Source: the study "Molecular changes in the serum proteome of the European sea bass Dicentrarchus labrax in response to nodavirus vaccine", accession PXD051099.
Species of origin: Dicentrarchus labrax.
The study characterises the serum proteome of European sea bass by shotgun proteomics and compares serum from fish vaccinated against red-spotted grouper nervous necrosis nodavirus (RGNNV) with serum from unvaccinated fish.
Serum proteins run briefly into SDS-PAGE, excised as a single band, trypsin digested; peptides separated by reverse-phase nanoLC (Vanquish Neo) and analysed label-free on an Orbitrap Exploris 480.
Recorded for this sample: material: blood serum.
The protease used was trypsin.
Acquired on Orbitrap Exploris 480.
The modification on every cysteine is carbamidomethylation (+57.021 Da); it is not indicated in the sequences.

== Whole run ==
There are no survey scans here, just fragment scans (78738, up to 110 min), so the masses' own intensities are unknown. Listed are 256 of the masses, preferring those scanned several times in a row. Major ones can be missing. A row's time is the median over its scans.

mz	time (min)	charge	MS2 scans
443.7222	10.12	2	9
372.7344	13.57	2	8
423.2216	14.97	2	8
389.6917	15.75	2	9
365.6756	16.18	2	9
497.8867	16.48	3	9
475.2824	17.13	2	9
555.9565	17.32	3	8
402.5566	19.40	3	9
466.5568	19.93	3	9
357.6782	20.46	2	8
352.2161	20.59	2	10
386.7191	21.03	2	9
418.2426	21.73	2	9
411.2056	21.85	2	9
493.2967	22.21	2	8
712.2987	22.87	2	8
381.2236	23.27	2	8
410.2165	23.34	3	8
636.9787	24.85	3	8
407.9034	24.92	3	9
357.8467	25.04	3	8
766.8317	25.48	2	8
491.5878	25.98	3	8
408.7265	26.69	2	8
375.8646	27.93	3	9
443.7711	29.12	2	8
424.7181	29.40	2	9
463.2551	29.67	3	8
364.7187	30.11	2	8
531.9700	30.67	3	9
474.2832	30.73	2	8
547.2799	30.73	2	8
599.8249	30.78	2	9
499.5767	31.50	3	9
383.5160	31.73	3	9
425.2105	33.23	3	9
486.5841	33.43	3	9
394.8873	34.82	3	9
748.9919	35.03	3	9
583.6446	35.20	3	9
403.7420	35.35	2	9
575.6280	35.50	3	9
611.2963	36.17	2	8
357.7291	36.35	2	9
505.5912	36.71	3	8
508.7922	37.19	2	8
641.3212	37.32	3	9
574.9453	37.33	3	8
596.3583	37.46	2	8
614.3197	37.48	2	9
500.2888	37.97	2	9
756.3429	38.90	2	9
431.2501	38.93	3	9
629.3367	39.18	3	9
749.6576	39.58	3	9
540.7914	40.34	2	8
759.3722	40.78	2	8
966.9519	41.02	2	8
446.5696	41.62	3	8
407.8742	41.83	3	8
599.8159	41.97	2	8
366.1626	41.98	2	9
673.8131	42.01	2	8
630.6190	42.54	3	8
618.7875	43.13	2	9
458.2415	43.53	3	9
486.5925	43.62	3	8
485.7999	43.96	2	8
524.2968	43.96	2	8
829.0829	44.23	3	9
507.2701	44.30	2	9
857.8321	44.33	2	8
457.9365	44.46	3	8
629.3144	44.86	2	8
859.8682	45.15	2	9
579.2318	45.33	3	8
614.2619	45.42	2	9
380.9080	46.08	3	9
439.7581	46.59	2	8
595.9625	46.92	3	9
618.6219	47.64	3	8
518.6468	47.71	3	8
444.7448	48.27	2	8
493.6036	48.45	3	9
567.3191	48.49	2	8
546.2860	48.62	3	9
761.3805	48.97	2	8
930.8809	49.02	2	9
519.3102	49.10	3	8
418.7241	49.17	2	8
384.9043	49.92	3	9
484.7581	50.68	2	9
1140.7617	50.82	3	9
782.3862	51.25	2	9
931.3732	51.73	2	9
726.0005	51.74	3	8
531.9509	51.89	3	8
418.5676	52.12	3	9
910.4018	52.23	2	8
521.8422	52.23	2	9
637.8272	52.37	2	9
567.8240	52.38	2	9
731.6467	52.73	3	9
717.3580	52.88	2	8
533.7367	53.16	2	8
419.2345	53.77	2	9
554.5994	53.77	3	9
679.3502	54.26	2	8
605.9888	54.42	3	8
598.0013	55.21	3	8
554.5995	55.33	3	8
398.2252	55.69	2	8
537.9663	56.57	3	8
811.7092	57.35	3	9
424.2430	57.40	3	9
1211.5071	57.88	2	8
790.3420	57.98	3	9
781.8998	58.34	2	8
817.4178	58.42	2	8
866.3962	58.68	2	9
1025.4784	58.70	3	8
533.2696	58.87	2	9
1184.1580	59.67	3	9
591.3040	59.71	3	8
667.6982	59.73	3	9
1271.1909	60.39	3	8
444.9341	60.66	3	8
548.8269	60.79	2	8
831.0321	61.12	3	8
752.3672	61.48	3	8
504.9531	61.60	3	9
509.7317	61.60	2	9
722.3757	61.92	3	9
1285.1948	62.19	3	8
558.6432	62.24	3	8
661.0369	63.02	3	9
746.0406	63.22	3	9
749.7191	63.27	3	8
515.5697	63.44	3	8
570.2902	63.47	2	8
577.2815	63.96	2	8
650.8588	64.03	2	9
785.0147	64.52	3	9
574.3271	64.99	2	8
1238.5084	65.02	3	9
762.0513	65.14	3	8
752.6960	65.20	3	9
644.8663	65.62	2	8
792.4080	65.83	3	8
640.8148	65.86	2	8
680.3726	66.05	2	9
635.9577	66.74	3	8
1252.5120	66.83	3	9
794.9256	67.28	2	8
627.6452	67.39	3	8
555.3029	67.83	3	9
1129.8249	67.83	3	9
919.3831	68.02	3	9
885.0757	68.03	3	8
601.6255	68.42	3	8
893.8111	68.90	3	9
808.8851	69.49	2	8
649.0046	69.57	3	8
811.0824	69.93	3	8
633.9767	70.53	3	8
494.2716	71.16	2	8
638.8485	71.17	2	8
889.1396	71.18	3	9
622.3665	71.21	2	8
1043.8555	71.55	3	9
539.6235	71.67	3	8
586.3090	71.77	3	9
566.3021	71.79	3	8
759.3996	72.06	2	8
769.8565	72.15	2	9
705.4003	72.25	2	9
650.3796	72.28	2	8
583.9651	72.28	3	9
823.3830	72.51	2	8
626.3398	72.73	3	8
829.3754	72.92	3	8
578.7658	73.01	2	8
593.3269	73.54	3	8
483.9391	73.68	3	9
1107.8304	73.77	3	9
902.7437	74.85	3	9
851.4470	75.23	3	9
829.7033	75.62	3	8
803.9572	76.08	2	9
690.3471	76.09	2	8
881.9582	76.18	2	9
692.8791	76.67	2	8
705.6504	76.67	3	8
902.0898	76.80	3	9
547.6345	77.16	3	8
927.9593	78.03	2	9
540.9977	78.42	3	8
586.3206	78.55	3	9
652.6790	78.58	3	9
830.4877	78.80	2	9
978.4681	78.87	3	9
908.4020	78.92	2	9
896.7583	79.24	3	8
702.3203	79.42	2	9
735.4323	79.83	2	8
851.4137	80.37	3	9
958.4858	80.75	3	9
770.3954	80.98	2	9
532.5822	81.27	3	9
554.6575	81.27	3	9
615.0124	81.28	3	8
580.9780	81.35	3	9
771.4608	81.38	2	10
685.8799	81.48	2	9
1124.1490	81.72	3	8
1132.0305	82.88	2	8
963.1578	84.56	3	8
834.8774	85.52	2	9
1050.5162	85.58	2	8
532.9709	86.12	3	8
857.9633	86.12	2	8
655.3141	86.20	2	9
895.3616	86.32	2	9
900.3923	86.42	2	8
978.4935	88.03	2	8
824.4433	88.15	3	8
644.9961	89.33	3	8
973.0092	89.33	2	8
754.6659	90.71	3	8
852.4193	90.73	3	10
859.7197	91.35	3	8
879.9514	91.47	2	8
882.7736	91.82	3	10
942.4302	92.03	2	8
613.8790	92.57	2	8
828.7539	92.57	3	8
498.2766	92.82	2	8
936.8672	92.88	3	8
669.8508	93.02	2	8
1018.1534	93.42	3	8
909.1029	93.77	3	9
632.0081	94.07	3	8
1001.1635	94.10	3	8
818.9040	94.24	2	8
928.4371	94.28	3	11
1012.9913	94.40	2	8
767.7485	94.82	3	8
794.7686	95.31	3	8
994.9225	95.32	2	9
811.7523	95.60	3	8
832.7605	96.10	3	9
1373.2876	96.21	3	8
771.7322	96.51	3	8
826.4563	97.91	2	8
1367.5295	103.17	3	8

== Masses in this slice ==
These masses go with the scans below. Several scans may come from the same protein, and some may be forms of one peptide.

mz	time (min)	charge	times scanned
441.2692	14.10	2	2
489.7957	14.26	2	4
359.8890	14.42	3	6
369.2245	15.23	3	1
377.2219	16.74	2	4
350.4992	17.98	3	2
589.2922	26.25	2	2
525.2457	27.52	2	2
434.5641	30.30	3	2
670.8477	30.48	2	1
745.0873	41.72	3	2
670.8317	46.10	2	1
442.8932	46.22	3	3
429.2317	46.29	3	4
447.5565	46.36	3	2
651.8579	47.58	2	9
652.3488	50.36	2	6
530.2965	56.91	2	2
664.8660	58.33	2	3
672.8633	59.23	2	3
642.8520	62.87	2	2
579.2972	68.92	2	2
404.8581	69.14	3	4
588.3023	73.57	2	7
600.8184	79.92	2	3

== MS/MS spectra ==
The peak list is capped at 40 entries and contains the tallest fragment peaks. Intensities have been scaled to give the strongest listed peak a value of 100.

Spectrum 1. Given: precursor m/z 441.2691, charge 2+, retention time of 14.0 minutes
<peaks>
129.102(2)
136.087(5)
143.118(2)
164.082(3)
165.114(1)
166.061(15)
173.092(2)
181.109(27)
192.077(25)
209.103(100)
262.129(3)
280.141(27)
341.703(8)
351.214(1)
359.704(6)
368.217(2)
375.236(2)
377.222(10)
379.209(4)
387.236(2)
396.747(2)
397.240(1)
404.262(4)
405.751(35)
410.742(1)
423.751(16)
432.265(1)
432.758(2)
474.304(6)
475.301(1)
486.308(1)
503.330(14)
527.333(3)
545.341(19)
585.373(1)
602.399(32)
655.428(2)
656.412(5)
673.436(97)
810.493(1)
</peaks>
Best match: AHAVVTRK, probability 0.99
From: Serotransferrin (A0A8C4EEN9)
Peak annotations:
129.102: y1-H2O
181.109: a2
209.103: b2
262.129: b3-H2O
280.141: b3
351.214: a4
359.704: b7-NH3++
368.217: b7++
379.209: b4
387.236: y3-NH3
396.747: y7-H2O++
397.240: y7-NH3++
404.262: y3
405.751: y7++
432.265: precursor-H2O++
432.758: precursor-NH3++
486.308: y4-NH3
503.330: y4
585.373: y5-NH3
602.399: y5
655.428: y6-H2O
656.412: y6-NH3
673.436: y6
810.493: y7

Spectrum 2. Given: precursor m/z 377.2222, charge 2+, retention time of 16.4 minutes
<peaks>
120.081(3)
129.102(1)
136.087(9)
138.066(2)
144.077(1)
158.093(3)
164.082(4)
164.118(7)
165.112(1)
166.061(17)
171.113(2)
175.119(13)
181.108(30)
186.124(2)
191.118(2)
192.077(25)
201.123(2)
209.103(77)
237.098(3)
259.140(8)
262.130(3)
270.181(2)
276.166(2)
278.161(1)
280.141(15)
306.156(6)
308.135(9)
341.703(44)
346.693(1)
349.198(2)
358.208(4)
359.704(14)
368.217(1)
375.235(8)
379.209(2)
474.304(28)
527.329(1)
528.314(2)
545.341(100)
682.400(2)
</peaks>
Against scan 1, the neutral mass is about 128.09 Da lighter. Recurring here: that scan's b2, b3 and b4. Shifted by that mass: scan 1's y3 to 276.166 (y2 here), y4 to 375.235 (y3 here), y5 to 474.304 (y4 here), y6 to 545.341 (y5 here), y7 to 682.400 (y6 here).
Best match: AHAVVTR, probability 0.99
From: Serotransferrin (A0A8C4EEN9)
Peak annotations:
158.093: y1-NH3
171.113: int. AV
175.119: y1
181.108: a2
201.123: int. VT
209.103: b2
259.140: y2-NH3
262.130: b3-H2O
270.181: int. AVV
276.166: y2
280.141: b3
341.703: y6++
358.208: y3-NH3
368.217: precursor-H2O++
375.235: y3
379.209: b4
474.304: y4
527.329: y5-H2O
528.314: y5-NH3
545.341: y5
682.400: y6

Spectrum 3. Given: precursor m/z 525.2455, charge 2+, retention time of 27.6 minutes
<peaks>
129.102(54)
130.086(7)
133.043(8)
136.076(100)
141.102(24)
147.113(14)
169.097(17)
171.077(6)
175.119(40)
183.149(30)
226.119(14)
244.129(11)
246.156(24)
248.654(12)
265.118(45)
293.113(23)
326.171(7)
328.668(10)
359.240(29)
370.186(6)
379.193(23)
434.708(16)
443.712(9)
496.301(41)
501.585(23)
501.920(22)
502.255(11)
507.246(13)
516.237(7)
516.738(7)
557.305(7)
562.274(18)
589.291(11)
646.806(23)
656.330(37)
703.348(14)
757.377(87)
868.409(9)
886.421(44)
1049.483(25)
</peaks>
Best match: YETCHLAR, probability 0.99
From: Serotransferrin (A0A8C4EEN9)
Peak annotations:
133.043: imm. C(cam)
136.076: imm. Y
175.119: y1
246.156: y2
248.654: y4++
265.118: a2
293.113: b2
328.668: y5++
359.240: y3
370.186: y6-H2O++
379.193: y6++
434.708: y7-H2O++
443.712: y7++
496.301: y4
516.237: precursor-H2O++
516.738: precursor-H2O++ isotope
656.330: y5
757.377: y6
868.409: y7-H2O
886.421: y7
1049.483: precursor

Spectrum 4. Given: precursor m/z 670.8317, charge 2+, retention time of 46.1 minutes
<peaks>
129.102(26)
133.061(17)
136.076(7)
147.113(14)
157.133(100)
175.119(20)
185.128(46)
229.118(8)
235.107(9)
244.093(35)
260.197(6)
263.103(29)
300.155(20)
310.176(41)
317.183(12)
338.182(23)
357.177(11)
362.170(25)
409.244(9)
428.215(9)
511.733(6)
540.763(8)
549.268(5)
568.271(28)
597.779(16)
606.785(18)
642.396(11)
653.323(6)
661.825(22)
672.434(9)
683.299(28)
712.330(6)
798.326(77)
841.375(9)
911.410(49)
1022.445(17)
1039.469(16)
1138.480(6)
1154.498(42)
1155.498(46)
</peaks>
Best match: KDQQMADLILK and a calcium ion in place of two protons (+37.947 Da), position not fixed by the fragments, probability 0.40 / none of these, probability 0.60
From: Serotransferrin (A0A8C4EEN9), if the peptide is right
Peak annotations:
129.102: y1-H2O
147.113: y1
260.197: y2
597.779: b10++
606.785: y10++
661.825: precursor-H2O++
672.434: y6

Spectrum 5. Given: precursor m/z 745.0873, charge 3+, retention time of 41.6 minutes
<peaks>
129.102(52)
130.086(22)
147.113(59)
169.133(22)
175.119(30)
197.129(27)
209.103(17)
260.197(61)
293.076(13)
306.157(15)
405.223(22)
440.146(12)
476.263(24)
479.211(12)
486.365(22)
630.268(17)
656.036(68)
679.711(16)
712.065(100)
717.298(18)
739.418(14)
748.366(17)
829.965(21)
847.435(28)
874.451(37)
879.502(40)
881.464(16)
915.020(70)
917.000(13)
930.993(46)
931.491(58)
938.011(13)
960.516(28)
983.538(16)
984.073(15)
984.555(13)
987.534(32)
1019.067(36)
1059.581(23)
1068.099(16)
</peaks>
Best match: VPAHAVVTRKDQQMADLILK, probability 0.99
From: Serotransferrin (A0A8C4EEN9)
Peak annotations:
129.102: y1-H2O
130.086: y1-NH3
147.113: y1
169.133: a2
197.129: b2
209.103: int. AH
260.197: y2
306.157: int. PAH
405.223: b4
476.263: b5
486.365: y4
656.036: y17+++
679.711: y18+++
712.065: y19+++
739.418: precursor-NH3+++
829.965: y14++
874.451: b16++
879.502: y15++
915.020: y16++
930.993: b17++
931.491: b17++ isotope
987.534: b18++
1019.067: y18++
1059.581: y9

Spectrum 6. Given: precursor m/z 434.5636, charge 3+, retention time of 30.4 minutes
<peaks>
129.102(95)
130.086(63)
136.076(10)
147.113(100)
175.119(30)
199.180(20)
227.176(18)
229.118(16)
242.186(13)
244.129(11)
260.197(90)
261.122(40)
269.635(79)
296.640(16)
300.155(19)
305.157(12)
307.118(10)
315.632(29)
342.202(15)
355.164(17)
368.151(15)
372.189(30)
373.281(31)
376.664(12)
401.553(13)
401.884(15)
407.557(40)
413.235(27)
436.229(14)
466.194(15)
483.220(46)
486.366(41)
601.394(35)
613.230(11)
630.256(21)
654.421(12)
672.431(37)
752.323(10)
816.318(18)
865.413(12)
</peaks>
Against scan 5, this peptide measures about 931.57 Da lighter. Shared peaks include that scan's y1, y2 and y4.
Best match: KDQQ[Ammonia-loss]M[Oxidation]ADLILK, probability 0.65 / KDQ[Ammonia-loss]QM[Oxidation]ADLILK, probability 0.10 / none of these, probability 0.25
From: Serotransferrin (A0A8C4EEN9), if the peptide is right
Peak annotations (best match):
129.102: y1-H2O
130.086: y1-NH3
147.113: y1
199.180: int. LI-CO
227.176: int. LI
229.118: int. DL
242.186: y2-H2O
244.129: b2
260.197: y2
300.155: int. ADL
307.118: b5-NH3++
315.632: b5++
342.202: int. DLI
355.164: b3-NH3
372.189: b3
373.281: y3
413.235: precursor-CH4SO+++
466.194: b4-NH3
483.220: b4
486.366: y4
601.394: y5
613.230: b5-NH3
630.256: b5
654.421: y6-H2O
672.431: y6
752.323: b7-CH4SO
816.318: b7

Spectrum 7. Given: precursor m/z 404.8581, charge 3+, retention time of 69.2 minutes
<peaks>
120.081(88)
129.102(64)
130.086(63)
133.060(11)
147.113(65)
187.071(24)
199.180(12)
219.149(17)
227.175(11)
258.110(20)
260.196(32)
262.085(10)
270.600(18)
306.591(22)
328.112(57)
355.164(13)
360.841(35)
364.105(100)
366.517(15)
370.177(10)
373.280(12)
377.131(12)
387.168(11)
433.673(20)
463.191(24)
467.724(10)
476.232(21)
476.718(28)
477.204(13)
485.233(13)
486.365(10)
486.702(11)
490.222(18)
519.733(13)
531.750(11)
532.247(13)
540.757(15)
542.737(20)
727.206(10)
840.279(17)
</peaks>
Against scan 5, the neutral mass is about 1020.69 Da lighter. Recurring here: that scan's y1, y2 and y4.
Best match: DQQMADLILK plus a calcium ion in place of two protons (+37.947 Da), site not determined, probability 0.90
From: Serotransferrin (A0A8C4EEN9)
Peak annotations:
129.102: y1-H2O
130.086: y1-NH3
147.113: y1
260.196: y2
366.517: y9+++
373.280: y3
476.232: y8-H2O++
486.365: y4
540.757: y9-NH3++
727.206: b6
840.279: b7

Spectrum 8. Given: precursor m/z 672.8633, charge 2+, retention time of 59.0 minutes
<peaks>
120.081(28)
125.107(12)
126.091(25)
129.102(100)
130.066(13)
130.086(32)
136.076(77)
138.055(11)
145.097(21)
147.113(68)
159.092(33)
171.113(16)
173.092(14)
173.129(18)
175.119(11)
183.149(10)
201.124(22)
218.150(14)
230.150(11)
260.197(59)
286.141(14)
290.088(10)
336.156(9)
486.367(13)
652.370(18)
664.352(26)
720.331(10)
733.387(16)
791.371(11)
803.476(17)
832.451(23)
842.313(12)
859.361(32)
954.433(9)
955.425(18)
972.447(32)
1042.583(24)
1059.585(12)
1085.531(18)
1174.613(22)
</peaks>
Compared with scan 5, the neutral mass is about 888.53 Da lighter. Shared peaks include scan 5's y1, y2, y4 and y9.
Best match: [Acetyl]-KDQQMADLILK, probability 0.90
From: Serotransferrin (A0A8C4EEN9)
Peak annotations:
129.102: y1-H2O
130.086: y1-NH3
147.113: y1
171.113: b1
260.197: y2
286.141: b2
486.367: y4
664.352: precursor-NH3++
803.476: y7
859.361: b7
954.433: b8-H2O
955.425: b8-NH3
972.447: b8
1059.585: y9
1085.531: b9
1174.613: y10

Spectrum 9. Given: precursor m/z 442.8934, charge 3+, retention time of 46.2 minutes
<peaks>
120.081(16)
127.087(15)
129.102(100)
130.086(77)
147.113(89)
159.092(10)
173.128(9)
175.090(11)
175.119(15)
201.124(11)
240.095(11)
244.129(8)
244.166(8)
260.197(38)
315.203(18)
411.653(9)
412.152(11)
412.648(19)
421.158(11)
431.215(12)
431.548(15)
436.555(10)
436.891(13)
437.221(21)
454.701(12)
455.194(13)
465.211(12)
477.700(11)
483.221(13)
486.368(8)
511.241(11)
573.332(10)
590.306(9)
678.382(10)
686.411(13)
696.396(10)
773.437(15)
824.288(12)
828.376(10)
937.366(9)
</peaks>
Compared with scan 8, the neutral mass is about 18.05 Da lighter. Shared peaks include scan 8's y1, y2 and y4.
Best match: KDQQMADLILK, carrying an aluminium ion in place of three protons (+23.958 Da) at an undetermined site, probability 0.90
From: Serotransferrin (A0A8C4EEN9)
Peak annotations:
129.102: y1-H2O
130.086: y1-NH3
147.113: y1
244.129: b2
260.197: y2
412.152: b7-H2O++
412.648: b7-NH3++
421.158: b7++
436.891: precursor-H2O+++
437.221: precursor-NH3+++
477.700: b8++
483.221: b4-NH3
486.368: y4
678.382: y6-H2O
824.288: b7-NH3
937.366: b8-NH3

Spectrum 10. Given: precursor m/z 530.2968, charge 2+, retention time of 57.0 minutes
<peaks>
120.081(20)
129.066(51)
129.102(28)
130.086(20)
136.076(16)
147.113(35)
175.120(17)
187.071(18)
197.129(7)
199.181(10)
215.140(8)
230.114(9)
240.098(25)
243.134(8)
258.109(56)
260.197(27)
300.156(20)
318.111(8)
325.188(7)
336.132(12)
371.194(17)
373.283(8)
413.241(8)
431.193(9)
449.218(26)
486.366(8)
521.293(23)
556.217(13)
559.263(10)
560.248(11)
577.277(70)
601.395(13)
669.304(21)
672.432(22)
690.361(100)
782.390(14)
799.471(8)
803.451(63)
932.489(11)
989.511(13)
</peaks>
Relative to scan 5, the neutral mass is about 1173.66 Da lighter. Recurring here: that scan's y1, y2 and y4.
Best match: QQMADLILK, probability 0.99
From: Serotransferrin (A0A8C4EEN9)
Peak annotations:
129.102: y1-H2O
130.086: y1-NH3
147.113: y1
240.098: b2-NH3
260.197: y2
300.156: int. ADL
318.111: int. MAD
373.283: y3
413.241: int. ADLI
486.366: y4
521.293: precursor-H2O++
556.217: b5-H2O
601.395: y5
669.304: b6-H2O
672.432: y6
782.390: b7-H2O

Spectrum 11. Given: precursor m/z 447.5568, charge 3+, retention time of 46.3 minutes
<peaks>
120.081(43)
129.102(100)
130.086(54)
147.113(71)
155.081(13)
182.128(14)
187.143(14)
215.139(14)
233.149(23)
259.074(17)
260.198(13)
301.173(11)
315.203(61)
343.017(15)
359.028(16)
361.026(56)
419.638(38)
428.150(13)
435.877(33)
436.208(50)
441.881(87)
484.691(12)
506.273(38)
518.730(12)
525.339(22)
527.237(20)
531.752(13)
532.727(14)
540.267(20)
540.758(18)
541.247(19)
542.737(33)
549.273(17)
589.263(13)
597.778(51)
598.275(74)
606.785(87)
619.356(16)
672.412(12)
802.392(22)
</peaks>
Relative to scan 9, the neutral mass is about 13.99 Da heavier. Shared peaks include scan 9's y1 and y2. Moved by the same mass, divided by the ion's charge: that scan's b7++ to 428.150, b8++ to 484.691.
Best match: KDQQMADLILK plus a calcium ion in place of two protons (+37.947 Da), site not determined, probability 0.90
From: Serotransferrin (A0A8C4EEN9)
Peak annotations:
129.102: y1-H2O
130.086: y1-NH3
147.113: y1
187.143: y3++
260.198: y2
419.638: b7-NH3++
428.150: b7++
441.881: precursor-NH3+++
484.691: b8++
532.727: b9-NH3++
540.267: y9-H2O++
540.758: y9-NH3++
541.247: b9++
549.273: y9++
589.263: b10-NH3++
597.778: b10++
598.275: y10-NH3++
606.785: y10++

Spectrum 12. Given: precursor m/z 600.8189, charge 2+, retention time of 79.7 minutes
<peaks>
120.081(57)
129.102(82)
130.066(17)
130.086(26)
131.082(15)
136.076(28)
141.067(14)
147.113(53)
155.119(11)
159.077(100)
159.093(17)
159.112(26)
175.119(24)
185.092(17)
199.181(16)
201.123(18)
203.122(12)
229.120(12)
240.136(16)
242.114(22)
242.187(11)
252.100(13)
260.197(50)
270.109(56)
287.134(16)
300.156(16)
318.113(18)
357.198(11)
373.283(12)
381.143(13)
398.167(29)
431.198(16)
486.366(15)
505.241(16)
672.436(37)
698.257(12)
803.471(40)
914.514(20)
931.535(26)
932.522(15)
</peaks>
Relative to scan 7, this peptide measures about 11.93 Da lighter. Recurring here: scan 7's y1, y2, y3 and y4.
Best match: [Delta:H(2)C(2)]-DQQMADLILK, probability 0.85 / none of these, probability 0.15
From: Serotransferrin (A0A8C4EEN9)
Peak annotations:
129.102: y1-H2O
130.086: y1-NH3
147.113: y1
201.123: int. DL-CO
229.120: int. DL
242.114: a2
242.187: y2-H2O
252.100: b2-H2O
260.197: y2
270.109: b2
300.156: int. ADL
318.113: int. MAD
373.283: y3
381.143: b3-NH3
398.167: b3
431.198: int. MADL
486.366: y4
672.436: y6
803.471: y7
931.535: y8

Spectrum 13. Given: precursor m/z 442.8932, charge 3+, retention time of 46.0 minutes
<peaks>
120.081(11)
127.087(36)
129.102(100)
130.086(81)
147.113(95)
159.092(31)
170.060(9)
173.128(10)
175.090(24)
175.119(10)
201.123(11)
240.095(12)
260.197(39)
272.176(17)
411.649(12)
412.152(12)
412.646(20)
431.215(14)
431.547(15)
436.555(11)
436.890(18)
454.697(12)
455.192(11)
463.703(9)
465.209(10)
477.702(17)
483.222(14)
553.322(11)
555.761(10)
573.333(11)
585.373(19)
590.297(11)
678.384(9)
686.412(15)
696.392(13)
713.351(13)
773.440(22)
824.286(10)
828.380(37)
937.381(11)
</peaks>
Best match: KDQQMADLILK with an aluminium ion in place of three protons (+23.958 Da); the site is not settled, probability 0.40 / none of these, probability 0.60
From: Serotransferrin (A0A8C4EEN9), if the peptide is right
Peak annotations:
129.102: y1-H2O
130.086: y1-NH3
147.113: y1
260.197: y2
412.152: b7-H2O++
412.646: b7-NH3++
436.890: precursor-H2O+++
477.702: b8++
483.222: b4-NH3
678.384: y6-H2O
696.392: y6
824.286: b7-NH3
937.381: b8-NH3

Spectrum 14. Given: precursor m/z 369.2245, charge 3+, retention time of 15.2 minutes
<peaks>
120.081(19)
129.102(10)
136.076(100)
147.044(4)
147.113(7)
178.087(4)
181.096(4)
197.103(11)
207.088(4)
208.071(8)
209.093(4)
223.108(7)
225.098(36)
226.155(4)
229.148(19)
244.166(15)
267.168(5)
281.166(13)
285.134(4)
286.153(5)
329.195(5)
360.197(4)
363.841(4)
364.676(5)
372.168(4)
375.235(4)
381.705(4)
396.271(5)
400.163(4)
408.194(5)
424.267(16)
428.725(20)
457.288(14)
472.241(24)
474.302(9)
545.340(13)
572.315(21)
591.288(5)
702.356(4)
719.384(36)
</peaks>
Relative to scan 2, the neutral mass is about 352.22 Da heavier. The peaks in common include that scan's y3, y4 and y5.
Best match: RVPAHAVVTR, probability 0.75 / none of these, probability 0.25
From: Serotransferrin (A0A8C4EEN9), if the peptide is right
Peak annotations:
120.081: b2-NH3++
281.166: b5++
375.235: y3
396.271: a4
424.267: b4
474.302: y4
545.340: y5

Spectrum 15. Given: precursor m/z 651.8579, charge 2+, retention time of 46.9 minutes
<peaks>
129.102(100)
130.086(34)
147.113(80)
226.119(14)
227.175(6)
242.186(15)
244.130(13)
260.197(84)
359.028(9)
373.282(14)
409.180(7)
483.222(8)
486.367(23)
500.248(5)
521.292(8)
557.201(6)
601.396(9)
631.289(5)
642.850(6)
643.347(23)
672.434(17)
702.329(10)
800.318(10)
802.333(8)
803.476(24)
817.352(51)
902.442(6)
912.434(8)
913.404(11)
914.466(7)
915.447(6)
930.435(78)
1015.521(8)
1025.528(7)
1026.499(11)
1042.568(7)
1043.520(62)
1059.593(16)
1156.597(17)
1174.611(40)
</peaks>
Relative to scan 9, this peptide measures about 23.96 Da lighter. Shared peaks include that scan's b2, y1, y2 and y4. Shifted by that mass, divided by the ion's charge: scan 9's b7++ to 409.180.
Best match: KDQQMADLILK, probability 0.99
From: Serotransferrin (A0A8C4EEN9)
Peak annotations:
129.102: y1-H2O
130.086: y1-NH3
147.113: y1
226.119: b2-H2O
227.175: int. LI
242.186: y2-H2O
244.130: b2
260.197: y2
373.282: y3
409.180: b7++
483.222: b4-NH3
486.367: y4
500.248: b4
521.292: y9-H2O++
601.396: y5
631.289: b5
642.850: precursor-H2O++
643.347: precursor-NH3++
672.434: y6
702.329: b6
800.318: b7-NH3
803.476: y7
817.352: b7
902.442: a8
912.434: b8-H2O
913.404: b8-NH3
930.435: b8
1015.521: a9
1026.499: b9-NH3
1042.568: y9-NH3
1043.520: b9
1059.593: y9
1156.597: b10
1174.611: y10

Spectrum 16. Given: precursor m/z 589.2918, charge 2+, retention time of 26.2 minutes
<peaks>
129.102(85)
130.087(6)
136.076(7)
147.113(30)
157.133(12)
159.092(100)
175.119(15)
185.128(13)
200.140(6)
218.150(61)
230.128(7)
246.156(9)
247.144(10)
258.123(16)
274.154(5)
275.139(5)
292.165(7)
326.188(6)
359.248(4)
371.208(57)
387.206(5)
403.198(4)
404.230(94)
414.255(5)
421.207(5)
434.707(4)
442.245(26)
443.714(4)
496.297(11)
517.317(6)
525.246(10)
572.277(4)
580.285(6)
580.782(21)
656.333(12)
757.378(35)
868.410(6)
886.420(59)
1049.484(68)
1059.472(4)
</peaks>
Against scan 3, the neutral mass is about 128.09 Da heavier. The peaks in common include that scan's y1, y2, y4, y5, y6, y7 and y7++. Shifted by that mass: that scan's b2 to 421.207 (b3 here).
Best match: KYETCHLAR, probability 0.99
From: Serotransferrin (A0A8C4EEN9)
Peak annotations:
136.076: imm. Y
175.119: y1
246.156: y2
274.154: b2-H2O
275.139: b2-NH3
292.165: b2
403.198: b3-H2O
421.207: b3
434.707: y7-H2O++
443.714: y7++
496.297: y4
525.246: y8++
580.285: precursor-H2O++
580.782: precursor-NH3++
656.333: y5
757.378: y6
868.410: y7-H2O
886.420: y7
1049.484: y8

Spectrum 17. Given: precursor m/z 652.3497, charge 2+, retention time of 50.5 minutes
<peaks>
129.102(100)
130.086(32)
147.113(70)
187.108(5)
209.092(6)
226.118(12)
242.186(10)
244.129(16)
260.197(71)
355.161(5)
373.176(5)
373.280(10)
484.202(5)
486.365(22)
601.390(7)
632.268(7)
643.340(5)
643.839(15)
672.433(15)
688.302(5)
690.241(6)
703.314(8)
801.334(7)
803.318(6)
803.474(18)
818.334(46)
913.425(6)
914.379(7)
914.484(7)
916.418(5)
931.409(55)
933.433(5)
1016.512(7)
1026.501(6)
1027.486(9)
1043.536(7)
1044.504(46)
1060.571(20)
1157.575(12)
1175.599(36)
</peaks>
Relative to scan 15, the neutral mass is about 0.98 Da heavier. The peaks in common include scan 15's b2, y1, y2, y3, y4, y5, y6 and y7. Moved by the same mass: scan 15's b5 to 632.268, b6 to 703.314, b7 to 818.334, b8 to 931.409, b9 to 1044.504.
Best match: KDQ[Deamidated]QMADLILK, probability 0.70 / KDQQ[Deamidated]MADLILK, probability 0.30
From: Serotransferrin (A0A8C4EEN9)
Peak annotations (best match):
129.102: y1-H2O
130.086: y1-NH3
147.113: y1
226.118: b2-H2O
242.186: y2-H2O
244.129: b2
260.197: y2
355.161: b3-H2O
373.176: b3
373.280: y3
484.202: b4-NH3
486.365: y4
601.390: y5
632.268: b5
643.340: precursor-H2O++
643.839: precursor-NH3++
672.433: y6
703.314: b6
803.474: y7
818.334: b7
914.379: b8-NH3
931.409: b8
1016.512: a9
1026.501: b9-H2O
1027.486: b9-NH3
1043.536: y9-NH3
1044.504: b9
1060.571: y9
1157.575: b10
1175.599: y10

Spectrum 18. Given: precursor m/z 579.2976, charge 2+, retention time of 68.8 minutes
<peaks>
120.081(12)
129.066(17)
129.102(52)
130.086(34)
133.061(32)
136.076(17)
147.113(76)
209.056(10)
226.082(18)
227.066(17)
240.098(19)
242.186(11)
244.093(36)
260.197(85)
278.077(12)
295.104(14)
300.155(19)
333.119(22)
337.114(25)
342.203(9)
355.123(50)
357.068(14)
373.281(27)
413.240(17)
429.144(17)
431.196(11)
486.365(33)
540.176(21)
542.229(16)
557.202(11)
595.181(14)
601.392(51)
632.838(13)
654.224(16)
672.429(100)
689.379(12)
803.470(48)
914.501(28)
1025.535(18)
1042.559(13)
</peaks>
Relative to scan 12, this peptide measures about 43.04 Da lighter. The peaks in common include scan 12's y1, y2, y3, y4, y6 and y7. Moved by the same mass: that scan's b3 to 355.123.
Best match: DQQ[Ammonia-loss]MADLILK, probability 0.75 / none of these, probability 0.25
From: Serotransferrin (A0A8C4EEN9), if the peptide is right
Peak annotations:
129.102: y1-H2O
130.086: y1-NH3
147.113: y1
226.082: b2-H2O
227.066: b2-NH3
240.098: int. QQ[Ammonia-loss]
242.186: y2-H2O
244.093: b2
260.197: y2
300.155: int. ADL
337.114: b3-H2O
342.203: int. DLI
355.123: b3
373.281: y3
413.240: int. ADLI
429.144: int. Q[Ammonia-loss]MAD
431.196: int. MADL
486.365: y4
540.176: b5-NH3
557.202: b5
601.392: y5
654.224: b6-H2O
672.429: y6
803.470: y7
914.501: y8
1025.535: y9-NH3
1042.559: y9

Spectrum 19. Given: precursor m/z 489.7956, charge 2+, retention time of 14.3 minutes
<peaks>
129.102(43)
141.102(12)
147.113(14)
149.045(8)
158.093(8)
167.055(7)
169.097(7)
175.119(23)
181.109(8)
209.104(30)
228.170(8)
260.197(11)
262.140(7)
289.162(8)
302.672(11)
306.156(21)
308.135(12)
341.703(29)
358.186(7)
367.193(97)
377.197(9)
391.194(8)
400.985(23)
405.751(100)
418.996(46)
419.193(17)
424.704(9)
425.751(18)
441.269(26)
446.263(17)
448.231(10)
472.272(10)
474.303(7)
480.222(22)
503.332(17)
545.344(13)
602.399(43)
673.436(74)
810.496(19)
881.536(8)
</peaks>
Compared with scan 1, the neutral mass is about 97.05 Da heavier. Recurring here: that scan's y4, y5, y6, y7 and y7++. Moved by the same mass: that scan's b2 to 306.156 (b3 here), b3 to 377.197 (b4 here).
Best match: PAHAVVTRK, probability 0.99
From: Serotransferrin (A0A8C4EEN9)
Peak annotations:
129.102: y1-H2O
141.102: a2
147.113: y1
169.097: b2
181.109: int. AH-CO
209.104: int. AH
306.156: b3
377.197: b4
405.751: y7++
441.269: y8++
503.332: y4
602.399: y5
673.436: y6
810.496: y7
881.536: y8

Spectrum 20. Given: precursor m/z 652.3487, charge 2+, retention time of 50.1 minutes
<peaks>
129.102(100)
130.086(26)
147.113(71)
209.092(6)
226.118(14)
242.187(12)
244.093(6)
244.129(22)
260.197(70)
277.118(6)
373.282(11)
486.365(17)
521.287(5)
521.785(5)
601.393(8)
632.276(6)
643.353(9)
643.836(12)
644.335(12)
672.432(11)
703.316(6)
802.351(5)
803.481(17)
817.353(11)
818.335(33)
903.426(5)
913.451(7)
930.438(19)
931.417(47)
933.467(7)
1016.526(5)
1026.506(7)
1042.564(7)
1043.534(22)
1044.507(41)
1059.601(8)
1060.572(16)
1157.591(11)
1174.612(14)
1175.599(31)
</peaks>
Against scan 15, the neutral mass is about 0.98 Da heavier. Shared peaks include scan 15's b2, y1, y2, y3, y4, y5, y6 and y7. Moved by the same mass: scan 15's b5 to 632.276, b6 to 703.316, b7 to 818.335, b8 to 931.417, b9 to 1044.507.
Best match: KDQQ[Deamidated]MADLILK, probability 0.65 / KDQ[Deamidated]QMADLILK, probability 0.35
From: Serotransferrin (A0A8C4EEN9)
Peak annotations (best match):
129.102: y1-H2O
130.086: y1-NH3
147.113: y1
226.118: b2-H2O
242.187: y2-H2O
244.093: int. DQ
244.129: b2
260.197: y2
373.282: y3
486.365: y4
521.785: y9-H2O++
601.393: y5
632.276: b5
643.353: precursor-H2O++
643.836: precursor-NH3++
644.335: precursor-NH3++ isotope
672.432: y6
703.316: b6
803.481: y7
818.335: b7
903.426: a8
931.417: b8
1026.506: b9-H2O
1042.564: y9-H2O
1043.534: y9-NH3
1044.507: b9
1060.572: y9
1157.591: b10
1175.599: y10

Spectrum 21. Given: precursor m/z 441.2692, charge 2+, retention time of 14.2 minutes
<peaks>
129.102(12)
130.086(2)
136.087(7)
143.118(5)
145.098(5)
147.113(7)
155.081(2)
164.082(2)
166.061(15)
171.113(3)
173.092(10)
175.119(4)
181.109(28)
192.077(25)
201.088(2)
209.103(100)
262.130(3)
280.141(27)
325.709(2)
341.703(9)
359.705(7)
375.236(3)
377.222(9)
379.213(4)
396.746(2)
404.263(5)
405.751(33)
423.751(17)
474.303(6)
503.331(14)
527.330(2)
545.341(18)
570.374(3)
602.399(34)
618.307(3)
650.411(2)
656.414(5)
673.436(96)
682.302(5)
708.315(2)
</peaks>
Same precursor as scan 1 and at about the same time. Recurring here: scan 1's b2, b3, b4, y3, y4, y5, y6 and y7++.
Best match: AHAVVTRK, probability 0.99
From: Serotransferrin (A0A8C4EEN9)
Peak annotations:
129.102: y1-H2O
130.086: y1-NH3
143.118: int. AV-CO
147.113: y1
171.113: int. AV
181.109: a2
209.103: b2
262.130: b3-H2O
280.141: b3
359.705: b7-NH3++
379.213: b4
396.746: y7-H2O++
404.263: y3
405.751: y7++
503.331: y4
602.399: y5
656.414: y6-NH3
673.436: y6

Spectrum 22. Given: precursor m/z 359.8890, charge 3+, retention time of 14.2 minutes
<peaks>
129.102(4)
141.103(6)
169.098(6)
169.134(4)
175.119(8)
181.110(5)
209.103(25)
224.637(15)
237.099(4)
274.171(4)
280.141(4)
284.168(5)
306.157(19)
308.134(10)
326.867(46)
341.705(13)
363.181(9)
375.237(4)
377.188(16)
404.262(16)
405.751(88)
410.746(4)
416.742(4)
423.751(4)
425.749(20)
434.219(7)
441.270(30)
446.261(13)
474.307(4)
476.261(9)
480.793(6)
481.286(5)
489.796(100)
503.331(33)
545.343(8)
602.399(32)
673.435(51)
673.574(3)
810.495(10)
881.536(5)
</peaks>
Against scan 19, this peptide measures about 99.07 Da heavier. Recurring here: that scan's y4, y5, y6, y7, y7++, y8 and y8++. Shifted by that mass: scan 19's b4 to 476.261 (b5 here).
Best match: VPAHAVVTRK, probability 0.99
From: Serotransferrin (A0A8C4EEN9)
Peak annotations:
129.102: y1-H2O
141.103: int. PA-CO
169.098: int. PA
169.134: a2
181.110: int. AH-CO
209.103: int. AH
280.141: int. AHA
306.157: int. PAH
326.867: y9+++
404.262: y3
405.751: y7++
441.270: y8++
476.261: b5
480.793: y9-H2O++
481.286: y9-NH3++
489.796: y9++
503.331: y4
602.399: y5
673.435: y6
810.495: y7
881.536: y8

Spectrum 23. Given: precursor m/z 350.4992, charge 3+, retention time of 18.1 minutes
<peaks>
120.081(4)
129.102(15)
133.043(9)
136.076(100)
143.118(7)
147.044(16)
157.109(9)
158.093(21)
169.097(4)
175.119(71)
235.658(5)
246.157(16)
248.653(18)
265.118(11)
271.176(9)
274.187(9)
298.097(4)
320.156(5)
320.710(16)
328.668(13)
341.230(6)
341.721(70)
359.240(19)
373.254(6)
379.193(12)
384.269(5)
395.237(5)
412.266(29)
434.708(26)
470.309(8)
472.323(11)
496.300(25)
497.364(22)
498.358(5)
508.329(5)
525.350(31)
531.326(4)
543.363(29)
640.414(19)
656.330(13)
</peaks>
The same neutral mass as scan 3, at another charge, but 10 min earlier. Shared peaks include that scan's y1, y2, y3, y4, y4++, y5, y5++ and y6++.
Best match: YETCHLAR, probability 0.99
From: Serotransferrin (A0A8C4EEN9)
Peak annotations:
133.043: imm. C(cam)
136.076: imm. Y
157.109: y1-H2O
158.093: y1-NH3
175.119: y1
246.157: y2
248.653: y4++
265.118: a2
298.097: int. CH
320.156: y5-NH3++
328.668: y5++
341.230: y3-H2O
359.240: y3
379.193: y6++
434.708: y7-H2O++
496.300: y4
656.330: y5

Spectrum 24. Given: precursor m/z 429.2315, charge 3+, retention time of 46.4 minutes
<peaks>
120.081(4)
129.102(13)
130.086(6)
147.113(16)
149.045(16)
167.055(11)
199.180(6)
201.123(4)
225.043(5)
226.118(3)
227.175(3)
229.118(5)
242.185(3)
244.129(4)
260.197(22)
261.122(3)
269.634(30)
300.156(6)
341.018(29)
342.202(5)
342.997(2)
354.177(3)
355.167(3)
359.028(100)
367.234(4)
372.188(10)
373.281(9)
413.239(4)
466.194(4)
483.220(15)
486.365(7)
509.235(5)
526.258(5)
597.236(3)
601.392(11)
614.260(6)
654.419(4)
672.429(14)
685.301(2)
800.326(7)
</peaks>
Relative to scan 15, the neutral mass is about 17.03 Da lighter. Recurring here: that scan's b2, y1, y2, y3, y4, y5 and y6. Moved by the same mass: scan 15's b4 to 483.220, b5 to 614.260, b6 to 685.301, b7 to 800.326.
Best match: KDQQ[Ammonia-loss]MADLILK, probability 0.75 / none of these, probability 0.25
From: Serotransferrin (A0A8C4EEN9), if the peptide is right
Peak annotations:
129.102: y1-H2O
130.086: y1-NH3
147.113: y1
226.118: b2-H2O
242.185: y2-H2O
244.129: b2
260.197: y2
300.156: int. ADL
342.202: int. DLI
354.177: b3-H2O
372.188: b3
373.281: y3
413.239: int. ADLI
466.194: b4-NH3
483.220: b4
486.365: y4
597.236: b5-NH3
601.392: y5
614.260: b5
654.419: y6-H2O
672.429: y6
685.301: b6
800.326: b7

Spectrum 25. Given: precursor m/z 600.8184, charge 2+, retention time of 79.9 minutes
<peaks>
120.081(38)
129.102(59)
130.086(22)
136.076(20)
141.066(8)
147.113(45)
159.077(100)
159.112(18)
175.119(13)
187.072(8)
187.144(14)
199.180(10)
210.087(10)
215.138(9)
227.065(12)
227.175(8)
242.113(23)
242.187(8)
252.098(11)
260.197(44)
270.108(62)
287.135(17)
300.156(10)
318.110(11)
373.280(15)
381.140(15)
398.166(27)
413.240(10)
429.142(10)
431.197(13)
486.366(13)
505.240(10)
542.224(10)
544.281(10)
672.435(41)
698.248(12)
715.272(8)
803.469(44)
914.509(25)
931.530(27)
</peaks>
The same precursor as scan 12 and at about the same time. Shared peaks include scan 12's b3, y1, y2, y3, y4, y6, y7 and y8.
Best match: [Delta:H(2)C(2)]-DQQMADLILK, probability 0.85 / none of these, probability 0.15
From: Serotransferrin (A0A8C4EEN9)
Peak annotations:
129.102: y1-H2O
130.086: y1-NH3
147.113: y1
159.077: int. AD-CO
187.072: int. AD
199.180: int. LI-CO
227.175: int. LI
242.113: a2
242.187: y2-H2O
252.098: b2-H2O
260.197: y2
270.108: b2
300.156: int. ADL
318.110: int. MAD
373.280: y3
381.140: b3-NH3
398.166: b3
413.240: int. ADLI
431.197: int. MADL
486.366: y4
672.435: y6
698.248: b6-NH3
715.272: b6
803.469: y7
914.509: y8-NH3
931.530: y8

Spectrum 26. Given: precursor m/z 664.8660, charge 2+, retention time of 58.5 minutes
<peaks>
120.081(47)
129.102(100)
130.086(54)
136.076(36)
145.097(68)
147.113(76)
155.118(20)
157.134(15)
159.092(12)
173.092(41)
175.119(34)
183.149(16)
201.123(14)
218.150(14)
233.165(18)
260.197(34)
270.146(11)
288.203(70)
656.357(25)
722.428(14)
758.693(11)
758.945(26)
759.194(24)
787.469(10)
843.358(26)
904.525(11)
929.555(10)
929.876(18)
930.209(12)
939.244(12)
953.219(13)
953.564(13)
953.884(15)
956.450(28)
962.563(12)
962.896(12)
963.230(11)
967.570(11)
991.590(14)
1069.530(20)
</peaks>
Best match: [Delta:H(2)C(2)]-KDQQMADLILK, probability 0.45 / none of these, probability 0.55
From: Serotransferrin (A0A8C4EEN9), if the peptide is right
Peak annotations:
129.102: y1-H2O
130.086: y1-NH3
147.113: y1
155.118: b1
260.197: y2
270.146: b2
656.357: precursor-NH3++
843.358: b7
956.450: b8
1069.530: b9

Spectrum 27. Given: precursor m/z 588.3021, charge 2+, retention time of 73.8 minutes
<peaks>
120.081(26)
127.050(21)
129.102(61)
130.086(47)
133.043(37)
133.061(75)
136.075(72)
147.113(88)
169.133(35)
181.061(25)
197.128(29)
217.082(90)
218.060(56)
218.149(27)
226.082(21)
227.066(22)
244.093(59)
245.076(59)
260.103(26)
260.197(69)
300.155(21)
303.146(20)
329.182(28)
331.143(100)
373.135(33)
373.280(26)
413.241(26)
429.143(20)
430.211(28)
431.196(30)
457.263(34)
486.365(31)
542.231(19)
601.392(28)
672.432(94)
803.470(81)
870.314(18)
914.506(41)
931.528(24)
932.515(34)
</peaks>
Compared with scan 25, this peptide measures about 25.03 Da lighter. Shared peaks include that scan's y1, y2, y3, y4, y6 and y7. Moved by the same mass: scan 25's b3 to 373.135.
Best match: DQQ[Deamidated]MADLILK, probability 0.80 / DQ[Deamidated]QMADLILK, probability 0.15
From: Serotransferrin (A0A8C4EEN9)
Peak annotations (best match):
129.102: y1-H2O
130.086: y1-NH3
147.113: y1
226.082: b2-H2O
227.066: b2-NH3
244.093: b2
260.197: y2
300.155: int. ADL
373.135: b3
373.280: y3
413.241: int. ADLI
431.196: int. MADL
486.365: y4
601.392: y5
672.432: y6
803.470: y7
914.506: y8-H2O
932.515: y8

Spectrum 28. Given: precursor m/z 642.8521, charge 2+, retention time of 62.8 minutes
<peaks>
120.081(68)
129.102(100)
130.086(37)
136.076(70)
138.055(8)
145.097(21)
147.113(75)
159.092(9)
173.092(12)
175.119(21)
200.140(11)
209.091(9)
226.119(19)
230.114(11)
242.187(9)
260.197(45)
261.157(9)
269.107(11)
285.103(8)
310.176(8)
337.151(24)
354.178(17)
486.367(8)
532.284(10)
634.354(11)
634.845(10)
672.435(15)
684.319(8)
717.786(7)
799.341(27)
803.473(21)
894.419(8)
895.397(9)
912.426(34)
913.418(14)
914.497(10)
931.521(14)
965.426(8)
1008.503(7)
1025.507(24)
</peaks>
Against scan 15, this peptide measures about 18.01 Da lighter. The peaks in common include that scan's y1, y2, y4, y6 and y7. Moved by the same mass: scan 15's b2 to 226.119, b6 to 684.319, b7 to 799.341, b8 to 912.426, b9 to 1025.507.
Best match: KD[Dehydrated]QQMADLILK, probability 0.90
From: Serotransferrin (A0A8C4EEN9)
Peak annotations:
129.102: y1-H2O
130.086: y1-NH3
147.113: y1
209.091: b2-NH3
226.119: b2
242.187: y2-H2O
260.197: y2
337.151: b3-NH3
354.178: b3
486.367: y4
672.435: y6
684.319: b6
799.341: b7
803.473: y7
894.419: b8-H2O
895.397: b8-NH3
912.426: b8
914.497: y8-NH3
931.521: y8
1025.507: b9

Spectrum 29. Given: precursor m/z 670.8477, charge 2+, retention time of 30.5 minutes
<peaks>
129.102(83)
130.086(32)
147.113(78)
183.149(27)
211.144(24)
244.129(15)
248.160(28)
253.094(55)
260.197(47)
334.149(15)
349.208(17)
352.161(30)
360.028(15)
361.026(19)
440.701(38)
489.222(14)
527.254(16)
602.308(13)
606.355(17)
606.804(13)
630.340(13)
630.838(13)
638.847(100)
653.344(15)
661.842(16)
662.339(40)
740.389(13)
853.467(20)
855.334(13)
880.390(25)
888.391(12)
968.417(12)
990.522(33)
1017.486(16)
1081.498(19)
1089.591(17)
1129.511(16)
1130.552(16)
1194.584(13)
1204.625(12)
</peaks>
Relative to scan 15, this peptide measures about 37.98 Da heavier. Shared peaks include that scan's b2, y1 and y2. Shifted by that mass: that scan's b7 to 855.334, b8 to 968.417, b9 to 1081.498, b10 to 1194.584.
Best match: KDQQM[Oxidation]ADLILK + a sodium ion in place of a proton (+21.982 Da) (site open), probability 0.90
From: Serotransferrin (A0A8C4EEN9)
Peak annotations:
129.102: y1-H2O
130.086: y1-NH3
147.113: y1
244.129: b2
260.197: y2
606.355: y5-NH3
606.804: y10++
638.847: precursor-CH4SO++
661.842: precursor-H2O++
662.339: precursor-NH3++
855.334: b7
968.417: b8
1081.498: b9
1194.584: b10

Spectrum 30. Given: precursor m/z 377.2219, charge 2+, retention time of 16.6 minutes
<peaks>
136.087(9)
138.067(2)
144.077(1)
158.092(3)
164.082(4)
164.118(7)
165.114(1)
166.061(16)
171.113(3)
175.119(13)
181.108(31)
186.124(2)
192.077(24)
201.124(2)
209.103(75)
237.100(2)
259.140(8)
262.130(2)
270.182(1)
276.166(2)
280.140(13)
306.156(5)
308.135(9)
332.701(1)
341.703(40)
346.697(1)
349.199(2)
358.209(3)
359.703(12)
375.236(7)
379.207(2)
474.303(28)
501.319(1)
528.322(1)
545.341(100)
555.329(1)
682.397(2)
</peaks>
Same precursor as scan 2 and at about the same time. The peaks in common include that scan's b4, y1, y2, y3, y4, y5, y6 and y6++.
Best match: AHAVVTR, probability 0.99
From: Serotransferrin (A0A8C4EEN9)
Peak annotations:
158.092: y1-NH3
171.113: int. AV
175.119: y1
181.108: a2
201.124: int. VT
209.103: b2
259.140: y2-NH3
262.130: b3-H2O
270.182: int. AVV
276.166: y2
280.140: b3
332.701: y6-H2O++
341.703: y6++
358.209: y3-NH3
375.236: y3
379.207: b4
474.303: y4
545.341: y5
682.397: y6

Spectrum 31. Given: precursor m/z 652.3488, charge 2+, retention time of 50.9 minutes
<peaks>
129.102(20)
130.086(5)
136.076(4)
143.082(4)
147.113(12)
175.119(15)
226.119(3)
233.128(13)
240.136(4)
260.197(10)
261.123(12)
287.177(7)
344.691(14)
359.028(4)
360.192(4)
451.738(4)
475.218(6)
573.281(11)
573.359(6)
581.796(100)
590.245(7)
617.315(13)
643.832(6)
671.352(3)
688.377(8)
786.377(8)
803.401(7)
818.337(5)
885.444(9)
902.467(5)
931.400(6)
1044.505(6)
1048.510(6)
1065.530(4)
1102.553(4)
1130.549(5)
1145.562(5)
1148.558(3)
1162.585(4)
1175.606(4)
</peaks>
Best match: KDQ[Deamidated]QMADLILK, probability 0.45 / KDQQ[Deamidated]MADLILK, probability 0.30 / none of these, probability 0.25
From: Serotransferrin (A0A8C4EEN9), if the peptide is right
Peak annotations (best match):
129.102: y1-H2O
130.086: y1-NH3
147.113: y1
226.119: b2-H2O
260.197: y2
643.832: precursor-NH3++
818.337: b7
1044.505: b9
1175.606: y10

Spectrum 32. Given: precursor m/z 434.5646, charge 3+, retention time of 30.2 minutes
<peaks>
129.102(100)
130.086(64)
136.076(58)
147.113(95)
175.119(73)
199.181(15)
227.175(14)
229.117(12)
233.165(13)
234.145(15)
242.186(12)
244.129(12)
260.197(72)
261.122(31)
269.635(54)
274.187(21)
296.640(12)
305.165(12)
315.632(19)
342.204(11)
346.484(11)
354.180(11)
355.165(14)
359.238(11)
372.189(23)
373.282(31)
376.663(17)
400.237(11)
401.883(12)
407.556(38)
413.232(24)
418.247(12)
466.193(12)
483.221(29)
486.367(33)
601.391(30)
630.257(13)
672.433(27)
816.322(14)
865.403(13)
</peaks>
Compared with scan 15, the neutral mass is about 1.03 Da lighter. The peaks in common include scan 15's b2, y1, y2, y3, y4, y5 and y6. Shifted by that mass: scan 15's b5 to 630.257, b7 to 816.322.
Best match: KDQQ[Ammonia-loss]M[Oxidation]ADLILK, probability 0.70 / none of these, probability 0.30
From: Serotransferrin (A0A8C4EEN9), if the peptide is right
Peak annotations:
129.102: y1-H2O
130.086: y1-NH3
147.113: y1
199.181: int. LI-CO
227.175: int. LI
229.117: int. DL
242.186: y2-H2O
244.129: b2
260.197: y2
315.632: b5++
342.204: int. DLI
354.180: b3-H2O
355.165: b3-NH3
372.189: b3
373.282: y3
413.232: precursor-CH4SO+++
466.193: b4-NH3
483.221: b4
486.367: y4
601.391: y5
630.257: b5
672.433: y6
816.322: b7
865.403: b8-CH4SO

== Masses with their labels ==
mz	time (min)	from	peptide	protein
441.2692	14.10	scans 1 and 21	AHAVVTRK	Serotransferrin (A0A8C4EEN9)
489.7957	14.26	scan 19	PAHAVVTRK	Serotransferrin (A0A8C4EEN9)
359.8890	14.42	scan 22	VPAHAVVTRK	Serotransferrin (A0A8C4EEN9)
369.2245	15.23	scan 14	RVPAHAVVTR (uncertain)	Serotransferrin (A0A8C4EEN9), if the peptide is right
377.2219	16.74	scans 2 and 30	AHAVVTR	Serotransferrin (A0A8C4EEN9)
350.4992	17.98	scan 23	YETCHLAR	Serotransferrin (A0A8C4EEN9)
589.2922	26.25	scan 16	KYETCHLAR	Serotransferrin (A0A8C4EEN9)
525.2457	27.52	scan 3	YETCHLAR	Serotransferrin (A0A8C4EEN9)
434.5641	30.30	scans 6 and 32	KDQQ[Ammonia-loss]M[Oxidation]ADLILK (uncertain)	Serotransferrin (A0A8C4EEN9), if the peptide is right
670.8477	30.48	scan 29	KDQQM[Oxidation]ADLILK with a sodium ion in place of a proton (+21.982 Da); the site is not settled	Serotransferrin (A0A8C4EEN9)
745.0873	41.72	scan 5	VPAHAVVTRKDQQMADLILK	Serotransferrin (A0A8C4EEN9)
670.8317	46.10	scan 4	KDQQMADLILK and a calcium ion in place of two protons (+37.947 Da), position not fixed by the fragments (only a guess)	Serotransferrin (A0A8C4EEN9), if the peptide is right
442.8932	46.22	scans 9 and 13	KDQQMADLILK + an aluminium ion in place of three protons (+23.958 Da) (site open)	Serotransferrin (A0A8C4EEN9)
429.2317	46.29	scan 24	KDQQ[Ammonia-loss]MADLILK (uncertain)	Serotransferrin (A0A8C4EEN9), if the peptide is right
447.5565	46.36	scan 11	KDQQMADLILK and a calcium ion in place of two protons (+37.947 Da), position not fixed by the fragments	Serotransferrin (A0A8C4EEN9)
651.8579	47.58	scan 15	KDQQMADLILK	Serotransferrin (A0A8C4EEN9)
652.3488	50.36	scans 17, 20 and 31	KDQ[Deamidated]QMADLILK (site uncertain)	Serotransferrin (A0A8C4EEN9)
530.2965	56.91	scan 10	QQMADLILK	Serotransferrin (A0A8C4EEN9)
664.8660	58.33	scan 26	[Delta:H(2)C(2)]-KDQQMADLILK (only a guess)	Serotransferrin (A0A8C4EEN9), if the peptide is right
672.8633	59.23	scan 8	[Acetyl]-KDQQMADLILK	Serotransferrin (A0A8C4EEN9)
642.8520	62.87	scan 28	KD[Dehydrated]QQMADLILK	Serotransferrin (A0A8C4EEN9)
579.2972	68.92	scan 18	DQQ[Ammonia-loss]MADLILK (uncertain)	Serotransferrin (A0A8C4EEN9), if the peptide is right
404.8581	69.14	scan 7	DQQMADLILK with a calcium ion in place of two protons (+37.947 Da) (unlocalised)	Serotransferrin (A0A8C4EEN9)
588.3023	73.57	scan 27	DQQ[Deamidated]MADLILK (site uncertain)	Serotransferrin (A0A8C4EEN9)
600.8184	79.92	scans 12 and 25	[Delta:H(2)C(2)]-DQQMADLILK	Serotransferrin (A0A8C4EEN9)

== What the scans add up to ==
- Scans 1, 2, 3, 5, 7, 8, 9, 10, 11, 12, 15, 16, 17, 19, 20, 21, 22, 23, 25, 27, 28, 29 and 30: 10 peptides of Serotransferrin (A0A8C4EEN9). These scans cover residues 245-273 of its 685 residues. Scans 4, 6, 13, 14, 18, 24, 26, 31 and 32 may belong here too.